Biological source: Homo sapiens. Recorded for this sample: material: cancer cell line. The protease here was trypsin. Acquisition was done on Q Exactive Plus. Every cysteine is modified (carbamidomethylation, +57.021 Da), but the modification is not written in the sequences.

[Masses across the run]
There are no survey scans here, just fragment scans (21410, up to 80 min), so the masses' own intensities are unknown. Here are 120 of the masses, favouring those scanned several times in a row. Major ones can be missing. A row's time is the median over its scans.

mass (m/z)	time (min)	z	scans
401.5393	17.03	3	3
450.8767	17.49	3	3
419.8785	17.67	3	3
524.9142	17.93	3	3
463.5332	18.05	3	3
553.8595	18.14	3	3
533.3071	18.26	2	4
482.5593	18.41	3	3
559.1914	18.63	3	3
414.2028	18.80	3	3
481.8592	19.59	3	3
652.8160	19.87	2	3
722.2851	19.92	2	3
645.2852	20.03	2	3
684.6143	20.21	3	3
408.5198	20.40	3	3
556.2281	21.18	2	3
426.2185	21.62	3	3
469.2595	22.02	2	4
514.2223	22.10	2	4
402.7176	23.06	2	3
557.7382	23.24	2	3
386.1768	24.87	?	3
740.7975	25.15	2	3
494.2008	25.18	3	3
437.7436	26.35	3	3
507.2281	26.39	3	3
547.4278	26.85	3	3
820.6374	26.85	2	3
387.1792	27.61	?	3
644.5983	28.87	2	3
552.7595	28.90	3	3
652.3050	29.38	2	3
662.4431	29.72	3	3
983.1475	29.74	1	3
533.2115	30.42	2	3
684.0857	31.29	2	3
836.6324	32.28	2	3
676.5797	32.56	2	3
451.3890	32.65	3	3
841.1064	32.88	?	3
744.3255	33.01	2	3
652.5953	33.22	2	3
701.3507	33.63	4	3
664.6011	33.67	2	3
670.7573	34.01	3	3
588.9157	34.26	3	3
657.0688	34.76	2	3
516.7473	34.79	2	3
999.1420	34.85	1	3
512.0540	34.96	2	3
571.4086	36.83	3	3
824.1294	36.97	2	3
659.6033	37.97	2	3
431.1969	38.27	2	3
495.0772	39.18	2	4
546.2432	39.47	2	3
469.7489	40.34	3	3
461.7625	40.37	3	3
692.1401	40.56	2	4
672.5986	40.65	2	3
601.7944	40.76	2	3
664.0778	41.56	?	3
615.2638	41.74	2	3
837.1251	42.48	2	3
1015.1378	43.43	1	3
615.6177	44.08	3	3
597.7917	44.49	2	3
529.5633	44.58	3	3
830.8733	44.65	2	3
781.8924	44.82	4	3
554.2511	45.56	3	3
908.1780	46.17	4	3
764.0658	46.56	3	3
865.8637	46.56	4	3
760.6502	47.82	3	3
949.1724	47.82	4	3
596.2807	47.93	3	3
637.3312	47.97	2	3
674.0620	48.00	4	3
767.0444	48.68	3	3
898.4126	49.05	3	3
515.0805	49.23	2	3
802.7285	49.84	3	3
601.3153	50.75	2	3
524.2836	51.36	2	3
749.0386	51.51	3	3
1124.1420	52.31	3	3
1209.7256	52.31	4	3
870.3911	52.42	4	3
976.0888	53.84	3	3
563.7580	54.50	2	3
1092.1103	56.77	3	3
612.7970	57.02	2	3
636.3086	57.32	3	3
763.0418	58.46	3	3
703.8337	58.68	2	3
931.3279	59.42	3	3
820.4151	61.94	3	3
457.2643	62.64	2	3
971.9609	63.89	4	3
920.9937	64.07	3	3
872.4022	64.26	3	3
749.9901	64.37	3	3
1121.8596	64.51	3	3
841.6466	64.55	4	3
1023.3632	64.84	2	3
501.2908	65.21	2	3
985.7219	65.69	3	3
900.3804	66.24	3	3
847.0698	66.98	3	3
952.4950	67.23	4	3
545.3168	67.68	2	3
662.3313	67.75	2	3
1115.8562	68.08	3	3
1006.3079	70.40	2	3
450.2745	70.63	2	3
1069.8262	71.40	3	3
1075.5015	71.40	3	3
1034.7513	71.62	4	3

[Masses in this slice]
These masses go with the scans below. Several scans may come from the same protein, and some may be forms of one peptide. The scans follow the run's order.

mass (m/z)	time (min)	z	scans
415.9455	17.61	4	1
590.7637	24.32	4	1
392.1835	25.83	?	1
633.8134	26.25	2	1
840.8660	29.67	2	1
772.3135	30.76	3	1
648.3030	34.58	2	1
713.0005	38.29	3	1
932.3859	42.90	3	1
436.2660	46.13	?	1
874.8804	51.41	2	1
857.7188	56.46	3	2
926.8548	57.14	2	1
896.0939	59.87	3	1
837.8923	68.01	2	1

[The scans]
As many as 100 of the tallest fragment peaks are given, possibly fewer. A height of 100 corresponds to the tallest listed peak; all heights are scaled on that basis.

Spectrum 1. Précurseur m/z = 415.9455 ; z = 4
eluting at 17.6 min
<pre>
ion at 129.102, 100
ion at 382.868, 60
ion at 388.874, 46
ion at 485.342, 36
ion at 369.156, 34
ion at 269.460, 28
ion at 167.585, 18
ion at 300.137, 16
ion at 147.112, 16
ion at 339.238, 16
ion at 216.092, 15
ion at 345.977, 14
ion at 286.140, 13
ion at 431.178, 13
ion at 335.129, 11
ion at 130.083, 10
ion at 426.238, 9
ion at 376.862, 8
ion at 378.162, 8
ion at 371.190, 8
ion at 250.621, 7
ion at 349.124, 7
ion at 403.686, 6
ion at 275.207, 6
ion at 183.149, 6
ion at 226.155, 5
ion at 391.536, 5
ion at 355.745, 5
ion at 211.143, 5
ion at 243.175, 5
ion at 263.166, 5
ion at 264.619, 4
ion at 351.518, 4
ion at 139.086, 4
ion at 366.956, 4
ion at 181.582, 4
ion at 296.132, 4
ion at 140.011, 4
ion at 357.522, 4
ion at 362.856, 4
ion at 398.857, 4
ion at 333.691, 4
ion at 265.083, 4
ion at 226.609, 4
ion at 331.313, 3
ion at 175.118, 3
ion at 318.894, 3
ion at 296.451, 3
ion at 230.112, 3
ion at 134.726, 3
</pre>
Top hit: HSHS(+79.97)PASS(+79.97)PKPLKK
Match probability: 0.60
Other candidates: HSHS(+79.97)PAS(+79.97)SPKPLKK, probability 0.20; HS(+79.97)HSPASS(+79.97)PKPLKK, probability 0.10
Fragment ions under the best match:
| m/z | ion |
|---|---|
| 129.102 | y(1)-H2O+ |
| 147.112 | y(1)+ |
| 181.582 | b(3)++ |
| 216.092 | b(4)-H3PO4++ |
| 243.175 | y(4)++ |
| 264.619 | b(5)-H3PO4++ |
| 265.083 | b(4)++ |
| 275.207 | y(2)+ |
| 300.137 | b(6)-H3PO4++ |
| 339.238 | int. KPL |
| 349.124 | b(6)++ |
| 355.745 | y(6)++ |
| 431.178 | b(4)-H3PO4+ |
| 485.342 | y(4)+ |

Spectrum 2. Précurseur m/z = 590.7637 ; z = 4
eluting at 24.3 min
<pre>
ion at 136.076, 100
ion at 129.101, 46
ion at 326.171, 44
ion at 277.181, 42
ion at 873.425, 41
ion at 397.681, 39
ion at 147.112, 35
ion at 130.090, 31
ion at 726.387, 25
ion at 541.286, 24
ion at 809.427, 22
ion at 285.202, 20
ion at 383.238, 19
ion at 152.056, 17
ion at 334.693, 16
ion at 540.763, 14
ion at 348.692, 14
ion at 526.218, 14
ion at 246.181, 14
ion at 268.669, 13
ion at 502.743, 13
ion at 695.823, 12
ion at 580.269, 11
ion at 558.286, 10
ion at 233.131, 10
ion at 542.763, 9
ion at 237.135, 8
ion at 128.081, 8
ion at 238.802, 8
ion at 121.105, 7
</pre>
Top hit: RKS(+79.97)QVN(+0.98)GEAGSYEM(+15.99)TNQHVK
Match probability: 0.85
Fragment ions:
| m/z | ion |
|---|---|
| 129.101 | y(1)-H2O+ |
| 136.076 | immonium Y |
| 147.112 | y(1)+ |
| 237.135 | int. HV |
| 246.181 | y(2)+ |
| 285.202 | b(2)+ |
| 348.692 | b(6)-H3PO4++ |
| 383.238 | y(3)+ |
| 397.681 | b(6)++ |
| 726.387 | y(6)+ |
| 809.427 | y(7)-CH4SO+ |
| 873.425 | y(7)+ |

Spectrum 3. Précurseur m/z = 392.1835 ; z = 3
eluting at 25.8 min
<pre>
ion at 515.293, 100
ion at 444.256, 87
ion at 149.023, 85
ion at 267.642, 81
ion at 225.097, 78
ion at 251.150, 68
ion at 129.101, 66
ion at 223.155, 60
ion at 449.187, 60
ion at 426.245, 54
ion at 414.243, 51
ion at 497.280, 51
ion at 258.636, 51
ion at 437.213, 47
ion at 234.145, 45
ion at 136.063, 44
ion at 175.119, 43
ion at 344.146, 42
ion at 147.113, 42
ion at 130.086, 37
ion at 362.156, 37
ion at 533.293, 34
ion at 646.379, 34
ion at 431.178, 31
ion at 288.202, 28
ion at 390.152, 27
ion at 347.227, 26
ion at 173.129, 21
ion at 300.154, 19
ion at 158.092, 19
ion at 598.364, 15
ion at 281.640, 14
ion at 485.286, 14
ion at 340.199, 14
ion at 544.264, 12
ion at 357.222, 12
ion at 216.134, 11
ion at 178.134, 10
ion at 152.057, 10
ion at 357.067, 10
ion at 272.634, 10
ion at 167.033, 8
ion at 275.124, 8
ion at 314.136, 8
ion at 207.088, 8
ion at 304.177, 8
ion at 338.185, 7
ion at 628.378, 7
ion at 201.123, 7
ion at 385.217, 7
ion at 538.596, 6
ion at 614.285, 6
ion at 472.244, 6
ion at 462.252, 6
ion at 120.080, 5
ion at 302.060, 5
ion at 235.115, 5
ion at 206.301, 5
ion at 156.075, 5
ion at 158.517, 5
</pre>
Top hit: SHHSLASS(+79.97)LR
Match probability: 0.75
Other candidates: SHHSLAS(+79.97)SLR, probability 0.20
Fragment ions under the best match:
| m/z | ion |
|---|---|
| 158.092 | y(1)-NH3+ |
| 175.119 | y(1)+ |
| 207.088 | b(2)-H2O+ |
| 225.097 | b(2)+ |
| 272.634 | b(5)-H2O++ |
| 281.640 | b(5)++ |
| 288.202 | y(2)+ |
| 344.146 | b(3)-H2O+ |
| 357.222 | y(3)-H3PO4+ |
| 362.156 | b(3)+ |
| 431.178 | b(4)-H2O+ |
| 444.256 | y(4)-H3PO4+ |
| 449.187 | b(4)+ |
| 515.293 | y(5)-H3PO4+ |
| 628.378 | y(6)-H3PO4+ |
Probably co-isolated: HLADLSK, charge 2, m/z 392.22; its peaks: y(1)+ 147.113, y(2)+ 234.145, b(2)+ 251.150, y(3)+ 347.227, b(4)+ 437.213, y(4)+ 462.252, y(5)+ 533.293, y(6)+ 646.379

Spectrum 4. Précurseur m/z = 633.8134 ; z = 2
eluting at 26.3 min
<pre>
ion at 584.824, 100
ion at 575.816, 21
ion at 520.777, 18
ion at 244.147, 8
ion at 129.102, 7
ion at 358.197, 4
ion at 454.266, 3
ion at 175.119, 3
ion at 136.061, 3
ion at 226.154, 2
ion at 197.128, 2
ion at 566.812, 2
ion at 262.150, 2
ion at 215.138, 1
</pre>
Top hit: KPIDS(+79.97)LRDSR
Match probability: 0.90
Other candidates: KPIDSLRDS(+79.97)R, probability 0.05
Fragment ions under the best match:
| m/z | ion |
|---|---|
| 175.119 | y(1)+ |
| 226.154 | b(2)+ |
| 262.150 | y(2)+ |
| 358.197 | y(6)-H3PO4++ |
| 454.266 | b(4)+ |
| 520.777 | y(9)-H3PO4++ |
| 584.824 | precursor-H3PO4++ |

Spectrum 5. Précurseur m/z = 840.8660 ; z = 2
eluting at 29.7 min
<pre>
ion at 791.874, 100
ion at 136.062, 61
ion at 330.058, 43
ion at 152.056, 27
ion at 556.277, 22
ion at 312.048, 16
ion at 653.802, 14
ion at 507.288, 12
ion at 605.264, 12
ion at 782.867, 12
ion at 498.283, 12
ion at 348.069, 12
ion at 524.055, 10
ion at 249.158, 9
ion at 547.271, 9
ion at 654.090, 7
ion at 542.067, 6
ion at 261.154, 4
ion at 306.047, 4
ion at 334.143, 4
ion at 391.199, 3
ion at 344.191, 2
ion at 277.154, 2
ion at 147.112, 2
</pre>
Top hit: LYNSEESRPYT(+79.97)NK
Match probability: 0.45
Other candidates: LYNSEES(+79.97)RPYTNK, probability 0.30; LYNS(+79.97)EESRPYTNK, probability 0.15
Fragment ions under the best match:
| m/z | ion |
|---|---|
| 147.112 | y(1)+ |
| 249.158 | a(2)+ |
| 261.154 | y(2)+ |
| 277.154 | b(2)+ |
| 344.191 | y(3)-H3PO4+ |
| 391.199 | b(3)+ |
| 653.802 | y(11)-H3PO4++ |
| 791.874 | precursor-H3PO4++ |

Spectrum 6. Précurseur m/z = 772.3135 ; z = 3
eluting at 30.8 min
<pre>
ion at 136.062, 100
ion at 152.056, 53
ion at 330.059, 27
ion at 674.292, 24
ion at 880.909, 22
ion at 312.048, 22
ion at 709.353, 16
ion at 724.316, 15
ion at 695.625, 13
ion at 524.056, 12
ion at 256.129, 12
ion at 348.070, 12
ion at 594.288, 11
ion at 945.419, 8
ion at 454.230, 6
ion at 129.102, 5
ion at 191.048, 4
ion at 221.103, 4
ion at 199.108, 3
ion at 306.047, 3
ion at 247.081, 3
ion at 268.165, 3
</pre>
Top hit: not identified

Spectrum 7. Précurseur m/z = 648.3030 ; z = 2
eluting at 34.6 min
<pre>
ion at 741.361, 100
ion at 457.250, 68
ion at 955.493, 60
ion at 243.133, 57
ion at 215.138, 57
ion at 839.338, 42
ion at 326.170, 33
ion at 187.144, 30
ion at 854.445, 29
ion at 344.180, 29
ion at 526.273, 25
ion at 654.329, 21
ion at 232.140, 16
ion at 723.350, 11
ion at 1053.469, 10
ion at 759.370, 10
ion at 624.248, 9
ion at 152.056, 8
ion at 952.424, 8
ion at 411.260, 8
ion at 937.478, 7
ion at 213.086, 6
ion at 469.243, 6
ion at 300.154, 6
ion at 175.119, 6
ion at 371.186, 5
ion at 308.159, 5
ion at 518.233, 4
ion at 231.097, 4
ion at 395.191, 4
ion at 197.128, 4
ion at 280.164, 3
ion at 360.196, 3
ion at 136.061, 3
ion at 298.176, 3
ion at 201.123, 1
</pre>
Top hit: LETLSQS(+79.97)PQGR
Match probability: 0.99
Fragment ions:
| m/z | ion |
|---|---|
| 175.119 | y(1)+ |
| 201.123 | int. LS |
| 213.086 | int. ET-H2O |
| 215.138 | a(2)+ |
| 231.097 | int. ET |
| 232.140 | y(2)+ |
| 243.133 | b(2)+ |
| 326.170 | b(3)-H2O+ |
| 344.180 | b(3)+ |
| 360.196 | y(3)+ |
| 371.186 | y(7)-H3PO4++ |
| 457.250 | y(4)+ |
| 518.233 | y(9)-H2O++ |
| 526.273 | y(5)-H3PO4+ |
| 624.248 | y(5)+ |
| 654.329 | y(6)-H3PO4+ |
| 741.361 | y(7)-H3PO4+ |
| 839.338 | y(7)+ |
| 854.445 | y(8)-H3PO4+ |
| 952.424 | y(8)+ |
| 955.493 | y(9)-H3PO4+ |
| 1053.469 | y(9)+ |

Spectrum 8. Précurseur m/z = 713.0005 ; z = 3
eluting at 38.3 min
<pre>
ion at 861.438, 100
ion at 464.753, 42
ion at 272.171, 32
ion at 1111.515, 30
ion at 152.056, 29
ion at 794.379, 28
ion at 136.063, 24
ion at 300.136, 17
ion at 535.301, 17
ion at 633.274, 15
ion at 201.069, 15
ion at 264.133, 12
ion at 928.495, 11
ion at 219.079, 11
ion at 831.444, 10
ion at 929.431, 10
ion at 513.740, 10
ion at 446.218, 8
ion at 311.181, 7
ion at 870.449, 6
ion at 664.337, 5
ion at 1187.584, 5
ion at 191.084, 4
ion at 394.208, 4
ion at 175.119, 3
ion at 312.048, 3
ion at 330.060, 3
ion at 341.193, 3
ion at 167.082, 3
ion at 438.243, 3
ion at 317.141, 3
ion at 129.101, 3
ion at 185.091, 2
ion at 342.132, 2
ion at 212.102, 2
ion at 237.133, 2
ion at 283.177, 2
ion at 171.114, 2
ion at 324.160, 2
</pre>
Top hit: MSVPGRPAGEEPPAQPPS(+79.97)PR
Match probability: 0.90
Fragment ions:
| m/z | ion |
|---|---|
| 175.119 | y(1)+ |
| 191.084 | a(2)+ |
| 201.069 | b(2)-H2O+ |
| 219.079 | b(2)+ |
| 272.171 | y(2)+ |
| 300.136 | b(3)-H2O+ |
| 311.181 | int. PGR |
| 317.141 | y(5)++ |
| 341.193 | y(3)-H3PO4+ |
| 394.208 | int. PPAQ |
| 438.243 | y(4)-H3PO4+ |
| 464.753 | y(9)-H3PO4++ |
| 513.740 | y(9)++ |
| 535.301 | y(5)-H3PO4+ |
| 633.274 | y(5)+ |
| 831.444 | y(8)-H3PO4+ |
| 861.438 | y(17)-H3PO4++ |
| 928.495 | y(9)-H3PO4+ |
| 929.431 | y(8)+ |
| 1111.515 | b(11)+ |

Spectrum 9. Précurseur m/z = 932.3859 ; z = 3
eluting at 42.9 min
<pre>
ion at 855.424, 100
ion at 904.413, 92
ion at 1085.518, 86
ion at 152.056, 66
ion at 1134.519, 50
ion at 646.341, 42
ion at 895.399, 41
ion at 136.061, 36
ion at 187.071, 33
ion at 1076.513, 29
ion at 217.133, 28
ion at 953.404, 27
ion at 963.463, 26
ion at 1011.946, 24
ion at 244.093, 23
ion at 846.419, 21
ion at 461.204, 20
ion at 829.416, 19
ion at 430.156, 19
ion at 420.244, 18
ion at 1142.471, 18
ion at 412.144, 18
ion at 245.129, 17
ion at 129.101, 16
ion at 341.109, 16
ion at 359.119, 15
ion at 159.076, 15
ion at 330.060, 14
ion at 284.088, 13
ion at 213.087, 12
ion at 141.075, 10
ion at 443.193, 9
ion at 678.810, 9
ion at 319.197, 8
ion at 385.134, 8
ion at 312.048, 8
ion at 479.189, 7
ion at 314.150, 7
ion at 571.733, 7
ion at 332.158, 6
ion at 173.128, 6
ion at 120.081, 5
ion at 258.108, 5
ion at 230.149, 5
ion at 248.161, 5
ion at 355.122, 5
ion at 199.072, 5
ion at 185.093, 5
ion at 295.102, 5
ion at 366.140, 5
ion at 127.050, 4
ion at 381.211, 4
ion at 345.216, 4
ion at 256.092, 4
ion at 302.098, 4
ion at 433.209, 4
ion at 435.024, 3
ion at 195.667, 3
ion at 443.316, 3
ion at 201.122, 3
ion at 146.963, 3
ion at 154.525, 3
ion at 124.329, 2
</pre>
Top hit: GEGDAPFSEPGTTSTQRPS(+79.97)S(+79.97)PETATK
Match probability: 0.20
Other candidates: GEGDAPFSEPGTTS(+79.97)TQRPSS(+79.97)PETATK, probability 0.20; GEGDAPFSEPGTT(+79.97)STQRPSS(+79.97)PETATK, probability 0.10; GEGDAPFSEPGT(+79.97)TSTQRPSS(+79.97)PETATK, probability 0.10
Fragment ions under the best match:
| m/z | ion |
|---|---|
| 120.081 | immonium F |
| 129.101 | y(1)-H2O+ |
| 159.076 | a(2)+ |
| 187.071 | b(2)+ |
| 230.149 | y(2)-H2O+ |
| 244.093 | b(3)+ |
| 248.161 | y(2)+ |
| 284.088 | int. EGD-H2O |
| 302.098 | int. EGD |
| 314.150 | int. PFS-H2O |
| 319.197 | y(3)+ |
| 332.158 | int. PFS |
| 341.109 | b(4)-H2O+ |
| 359.119 | b(4)+ |
| 412.144 | b(5)-H2O+ |
| 420.244 | y(4)+ |
| 430.156 | b(5)+ |
| 461.204 | int. PFSE |
| 646.341 | y(6)+ |
| 904.413 | y(17)-H3PO4++ |
| 953.404 | y(17)++ |
| 1134.519 | y(21)-H3PO4++ |

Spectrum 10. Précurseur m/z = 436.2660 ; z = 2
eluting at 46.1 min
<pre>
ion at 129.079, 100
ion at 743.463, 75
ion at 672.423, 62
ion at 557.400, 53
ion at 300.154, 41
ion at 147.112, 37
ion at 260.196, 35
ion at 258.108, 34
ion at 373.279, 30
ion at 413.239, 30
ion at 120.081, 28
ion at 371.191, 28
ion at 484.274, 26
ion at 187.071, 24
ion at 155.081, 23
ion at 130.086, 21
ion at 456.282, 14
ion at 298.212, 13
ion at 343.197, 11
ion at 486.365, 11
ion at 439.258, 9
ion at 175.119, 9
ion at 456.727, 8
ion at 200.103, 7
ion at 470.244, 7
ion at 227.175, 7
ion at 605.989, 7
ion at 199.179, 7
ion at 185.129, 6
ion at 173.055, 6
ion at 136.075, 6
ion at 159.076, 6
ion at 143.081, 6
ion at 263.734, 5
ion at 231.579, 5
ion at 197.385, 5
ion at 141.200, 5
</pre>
Top hit: QEQLLLK
Match probability: 0.80
Other candidates: QQELLLK, probability 0.10
Fragment ions under the best match:
| m/z | ion |
|---|---|
| 130.086 | y(1)-NH3+ |
| 147.112 | y(1)+ |
| 258.108 | b(2)+ |
| 260.196 | y(2)+ |
| 371.191 | int. EQL |
| 373.279 | y(3)+ |
| 484.274 | int. EQLL |
| 486.365 | y(4)+ |
| 743.463 | y(6)+ |

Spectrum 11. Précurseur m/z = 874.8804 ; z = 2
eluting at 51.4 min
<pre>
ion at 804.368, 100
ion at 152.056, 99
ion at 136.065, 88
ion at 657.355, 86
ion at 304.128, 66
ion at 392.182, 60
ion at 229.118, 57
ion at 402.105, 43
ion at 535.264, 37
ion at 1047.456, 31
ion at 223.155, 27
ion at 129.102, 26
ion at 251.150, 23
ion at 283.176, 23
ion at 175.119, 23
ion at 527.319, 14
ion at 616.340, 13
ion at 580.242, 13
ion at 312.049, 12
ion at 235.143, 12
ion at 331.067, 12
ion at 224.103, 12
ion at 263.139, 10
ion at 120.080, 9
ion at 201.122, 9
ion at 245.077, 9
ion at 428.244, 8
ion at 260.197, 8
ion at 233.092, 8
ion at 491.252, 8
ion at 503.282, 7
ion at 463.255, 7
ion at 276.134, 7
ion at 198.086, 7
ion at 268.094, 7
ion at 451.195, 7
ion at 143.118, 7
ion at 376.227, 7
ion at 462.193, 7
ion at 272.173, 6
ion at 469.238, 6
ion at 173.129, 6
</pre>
Top hit: VEYVLS(+79.97)SSPGDSCLR
Match probability: 0.55
Other candidates: VEYVLSSS(+79.97)PGDSCLR, probability 0.30; VEYVLSS(+79.97)SPGDSCLR, probability 0.15
Fragment ions under the best match:
| m/z | ion |
|---|---|
| 175.119 | y(1)+ |
| 201.122 | a(2)+ |
| 229.118 | b(2)+ |
| 392.182 | b(3)+ |
| 463.255 | a(4)+ |
| 491.252 | b(4)+ |
| 535.264 | y(4)+ |
| 804.368 | y(7)+ |
| 1047.456 | y(10)-H3PO4+ |

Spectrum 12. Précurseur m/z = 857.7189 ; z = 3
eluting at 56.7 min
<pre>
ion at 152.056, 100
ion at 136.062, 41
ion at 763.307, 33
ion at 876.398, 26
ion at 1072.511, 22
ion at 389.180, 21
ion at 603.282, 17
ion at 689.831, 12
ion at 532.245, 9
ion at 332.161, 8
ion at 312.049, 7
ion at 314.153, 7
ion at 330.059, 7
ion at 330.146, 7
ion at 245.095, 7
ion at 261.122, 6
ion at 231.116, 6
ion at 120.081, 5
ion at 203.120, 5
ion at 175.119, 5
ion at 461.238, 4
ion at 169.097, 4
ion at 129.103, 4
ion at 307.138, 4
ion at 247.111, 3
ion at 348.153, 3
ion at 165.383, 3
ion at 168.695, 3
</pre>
Top hit: VM(+15.99)TIPYQPMPASS(+79.97)PVICAGGQDR
Match probability: 0.65
Other candidates: VM(+15.99)TIPYQPMPAS(+79.97)SPVICAGGQDR, probability 0.15; VM(+15.99)TIPY(+79.97)QPMPASSPVICAGGQDR, probability 0.05; VMTIPY(+79.97)QPM(+15.99)PASSPVICAGGQDR, probability 0.05
Fragment ions under the best match:
| m/z | ion |
|---|---|
| 175.119 | y(1)+ |
| 247.111 | b(2)+ |
| 330.146 | b(3)-H2O+ |
| 348.153 | b(3)+ |
| 389.180 | int. PYQ |
| 461.238 | b(4)+ |
| 532.245 | y(5)+ |
| 603.282 | y(6)+ |
| 763.307 | y(7)+ |
| 876.398 | y(8)+ |
| 1072.511 | y(10)+ |

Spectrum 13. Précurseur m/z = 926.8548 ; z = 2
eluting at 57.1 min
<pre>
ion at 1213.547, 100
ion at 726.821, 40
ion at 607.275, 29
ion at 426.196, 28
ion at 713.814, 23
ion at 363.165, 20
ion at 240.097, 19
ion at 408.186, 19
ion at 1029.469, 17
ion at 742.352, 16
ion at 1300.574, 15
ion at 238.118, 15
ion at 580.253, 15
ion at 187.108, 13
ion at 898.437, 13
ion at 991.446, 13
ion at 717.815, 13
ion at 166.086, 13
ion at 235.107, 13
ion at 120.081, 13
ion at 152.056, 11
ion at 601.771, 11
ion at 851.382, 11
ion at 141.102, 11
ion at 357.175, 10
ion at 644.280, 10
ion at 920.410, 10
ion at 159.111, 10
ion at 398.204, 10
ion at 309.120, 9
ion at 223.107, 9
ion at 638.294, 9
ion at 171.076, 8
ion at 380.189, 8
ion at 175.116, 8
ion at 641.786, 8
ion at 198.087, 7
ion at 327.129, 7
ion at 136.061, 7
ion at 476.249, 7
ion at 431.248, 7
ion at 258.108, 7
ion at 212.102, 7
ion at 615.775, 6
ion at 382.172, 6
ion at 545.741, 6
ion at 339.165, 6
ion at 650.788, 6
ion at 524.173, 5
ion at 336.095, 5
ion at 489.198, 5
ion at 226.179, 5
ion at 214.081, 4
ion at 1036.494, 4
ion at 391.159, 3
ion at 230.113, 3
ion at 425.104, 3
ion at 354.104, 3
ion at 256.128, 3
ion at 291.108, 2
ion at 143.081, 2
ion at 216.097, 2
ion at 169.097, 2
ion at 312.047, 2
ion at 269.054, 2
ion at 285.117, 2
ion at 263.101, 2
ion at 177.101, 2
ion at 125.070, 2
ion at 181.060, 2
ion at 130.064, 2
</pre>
Top hit: VSS(+79.97)TSPSTGEHELS(+79.97)AGF
Match probability: 0.80
Other candidates: VS(+79.97)STSPSTGEHELS(+79.97)AGF, probability 0.15
Fragment ions under the best match:
| m/z | ion |
|---|---|
| 120.081 | immonium F |
| 159.111 | a(2)+ |
| 166.086 | y(1)+ |
| 169.097 | b(2)-H2O+ |
| 187.108 | b(2)+ |
| 223.107 | y(2)+ |
| 256.128 | b(3)-H3PO4+ |
| 336.095 | b(3)-H2O+ |
| 354.104 | b(3)+ |
| 357.175 | b(4)-H3PO4+ |
| 363.165 | y(4)-H3PO4+ |
| 476.249 | y(5)-H3PO4+ |
| 524.173 | b(5)-H2O+ |
| 607.275 | y(12)-H3PO4++ |
| 650.788 | y(13)-H3PO4++ |
| 742.352 | y(7)-H3PO4+ |
| 1029.469 | y(10)-H3PO4+ |
| 1213.547 | y(12)-H3PO4+ |
| 1300.574 | y(13)-H3PO4+ |

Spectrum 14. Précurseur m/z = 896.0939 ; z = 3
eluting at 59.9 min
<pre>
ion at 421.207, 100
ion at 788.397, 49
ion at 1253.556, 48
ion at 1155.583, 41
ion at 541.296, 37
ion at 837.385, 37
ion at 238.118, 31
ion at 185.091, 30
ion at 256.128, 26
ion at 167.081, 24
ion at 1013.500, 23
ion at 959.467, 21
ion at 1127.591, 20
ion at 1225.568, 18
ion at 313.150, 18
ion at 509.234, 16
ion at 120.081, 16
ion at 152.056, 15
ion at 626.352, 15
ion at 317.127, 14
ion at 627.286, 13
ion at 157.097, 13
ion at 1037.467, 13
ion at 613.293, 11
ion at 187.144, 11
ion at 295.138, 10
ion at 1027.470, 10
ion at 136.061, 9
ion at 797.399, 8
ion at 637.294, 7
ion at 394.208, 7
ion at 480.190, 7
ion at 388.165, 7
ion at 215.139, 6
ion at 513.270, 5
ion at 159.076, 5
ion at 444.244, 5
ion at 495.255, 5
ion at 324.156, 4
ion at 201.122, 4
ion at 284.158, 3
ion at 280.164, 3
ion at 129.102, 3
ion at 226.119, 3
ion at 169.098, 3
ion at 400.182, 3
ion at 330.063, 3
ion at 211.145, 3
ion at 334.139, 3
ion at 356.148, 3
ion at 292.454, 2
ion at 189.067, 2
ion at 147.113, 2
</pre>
Top hit: MGQAPSQSLLPPAQDQPRS(+79.97)PVPSAF
Match probability: 0.90
Fragment ions:
| m/z | ion |
|---|---|
| 120.081 | immonium F |
| 189.067 | b(2)+ |
| 238.118 | int. APS-H2O |
| 256.128 | int. APS |
| 284.158 | int. VPS |
| 295.138 | int. PSQ-H2O |
| 313.150 | int. PSQ |
| 317.127 | b(3)+ |
| 324.156 | y(3)+ |
| 388.165 | b(4)+ |
| 394.208 | int. PPAQ |
| 400.182 | int. PSQS |
| 421.207 | y(4)+ |
| 509.234 | int. PPAQD |
| 626.352 | int. PSQSLL |
| 637.294 | int. PPAQDQ |
| 788.397 | y(15)-H3PO4++ |
| 837.385 | y(15)++ |
| 1013.500 | b(10)+ |
| 1037.467 | y(9)+ |
| 1225.568 | b(23)++ |

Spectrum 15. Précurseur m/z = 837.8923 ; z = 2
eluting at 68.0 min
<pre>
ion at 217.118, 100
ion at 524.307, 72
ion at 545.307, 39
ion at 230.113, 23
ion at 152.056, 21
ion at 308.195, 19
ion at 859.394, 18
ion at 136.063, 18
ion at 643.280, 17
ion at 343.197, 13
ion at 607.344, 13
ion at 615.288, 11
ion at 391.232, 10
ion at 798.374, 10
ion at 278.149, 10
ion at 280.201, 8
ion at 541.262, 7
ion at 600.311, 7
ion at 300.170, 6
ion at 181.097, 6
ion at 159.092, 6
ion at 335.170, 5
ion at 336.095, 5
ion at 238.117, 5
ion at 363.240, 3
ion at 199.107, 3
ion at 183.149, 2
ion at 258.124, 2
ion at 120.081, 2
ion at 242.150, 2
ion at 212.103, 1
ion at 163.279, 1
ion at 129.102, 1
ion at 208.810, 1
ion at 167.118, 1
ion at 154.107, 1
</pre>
Top hit: TQLWASEPGT(+79.97)PPLPT
Match probability: 0.98
Fragment ions:
| m/z | ion |
|---|---|
| 159.092 | immonium W |
| 199.107 | y(2)-H2O+ |
| 212.103 | b(2)-H2O+ |
| 217.118 | y(2)+ |
| 230.113 | b(2)+ |
| 242.150 | int. QL |
| 258.124 | int. WA |
| 300.170 | int. LW |
| 308.195 | int. PPL |
| 336.095 | int. PGT(+79.97) |
| 343.197 | b(3)+ |
| 524.307 | y(5)+ |
| 600.311 | b(5)+ |
| 607.344 | y(6)-H3PO4+ |
| 643.280 | int. PGT(+79.97)PPL |
| 798.374 | b(7)-H2O+ |
| 859.394 | y(8)+ |

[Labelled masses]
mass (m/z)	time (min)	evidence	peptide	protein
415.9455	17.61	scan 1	HSHS(+79.97)PASS(+79.97)PKPLKK (site uncertain)	JPH1
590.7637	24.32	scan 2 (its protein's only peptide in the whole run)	RKS(+79.97)QVN(+0.98)GEAGSYEM(+15.99)TNQHVK	CTDSPL2 (rests on one peptide)
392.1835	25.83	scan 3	SHHSLASS(+79.97)LR (site uncertain)	DVL3
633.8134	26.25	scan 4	KPIDS(+79.97)LRDSR (site uncertain)	SRRM2
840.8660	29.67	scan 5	LYNSEESRPYT(+79.97)NK (site uncertain)	CDK12
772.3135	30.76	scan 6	not assigned	-
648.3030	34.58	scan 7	LETLSQS(+79.97)PQGR	PCBP1
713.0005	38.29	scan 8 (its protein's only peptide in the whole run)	MSVPGRPAGEEPPAQPPS(+79.97)PR	WDFY4 (rests on one peptide)
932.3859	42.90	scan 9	GEGDAPFSEPGTTSTQRPS(+79.97)S(+79.97)PETATK (only a guess)	SRRM2, if the peptide is right
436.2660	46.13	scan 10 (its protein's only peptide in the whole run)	QEQLLLK (uncertain)	STAT1, if the peptide is right (rests on one peptide)
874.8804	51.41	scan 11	VEYVLS(+79.97)SSPGDSCLR (site uncertain)	PUM1
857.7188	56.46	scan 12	VM(+15.99)TIPYQPMPASS(+79.97)PVICAGGQDR (site uncertain)	PCBP1
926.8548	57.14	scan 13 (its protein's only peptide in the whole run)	VSS(+79.97)TSPSTGEHELS(+79.97)AGF (site uncertain)	CCR1 (rests on one peptide)
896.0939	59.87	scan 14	MGQAPSQSLLPPAQDQPRS(+79.97)PVPSAF	SRRM2
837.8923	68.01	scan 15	TQLWASEPGT(+79.97)PPLPT	SRRT

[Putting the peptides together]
- Scans 4 and 14: 2 peptides of Serine/arginine repetitive matrix protein 2 (SRRM2, Q9UQ35). These scans cover residues 2431-2455 and 2680-2689 of its 2752 residues. Scan 9 may belong here too.
- Scans 7 and 12: 2 peptides of Poly(rC)-binding protein 1 (PCBP1, Q15365). These scans cover residues 167-200 of its 356 residues.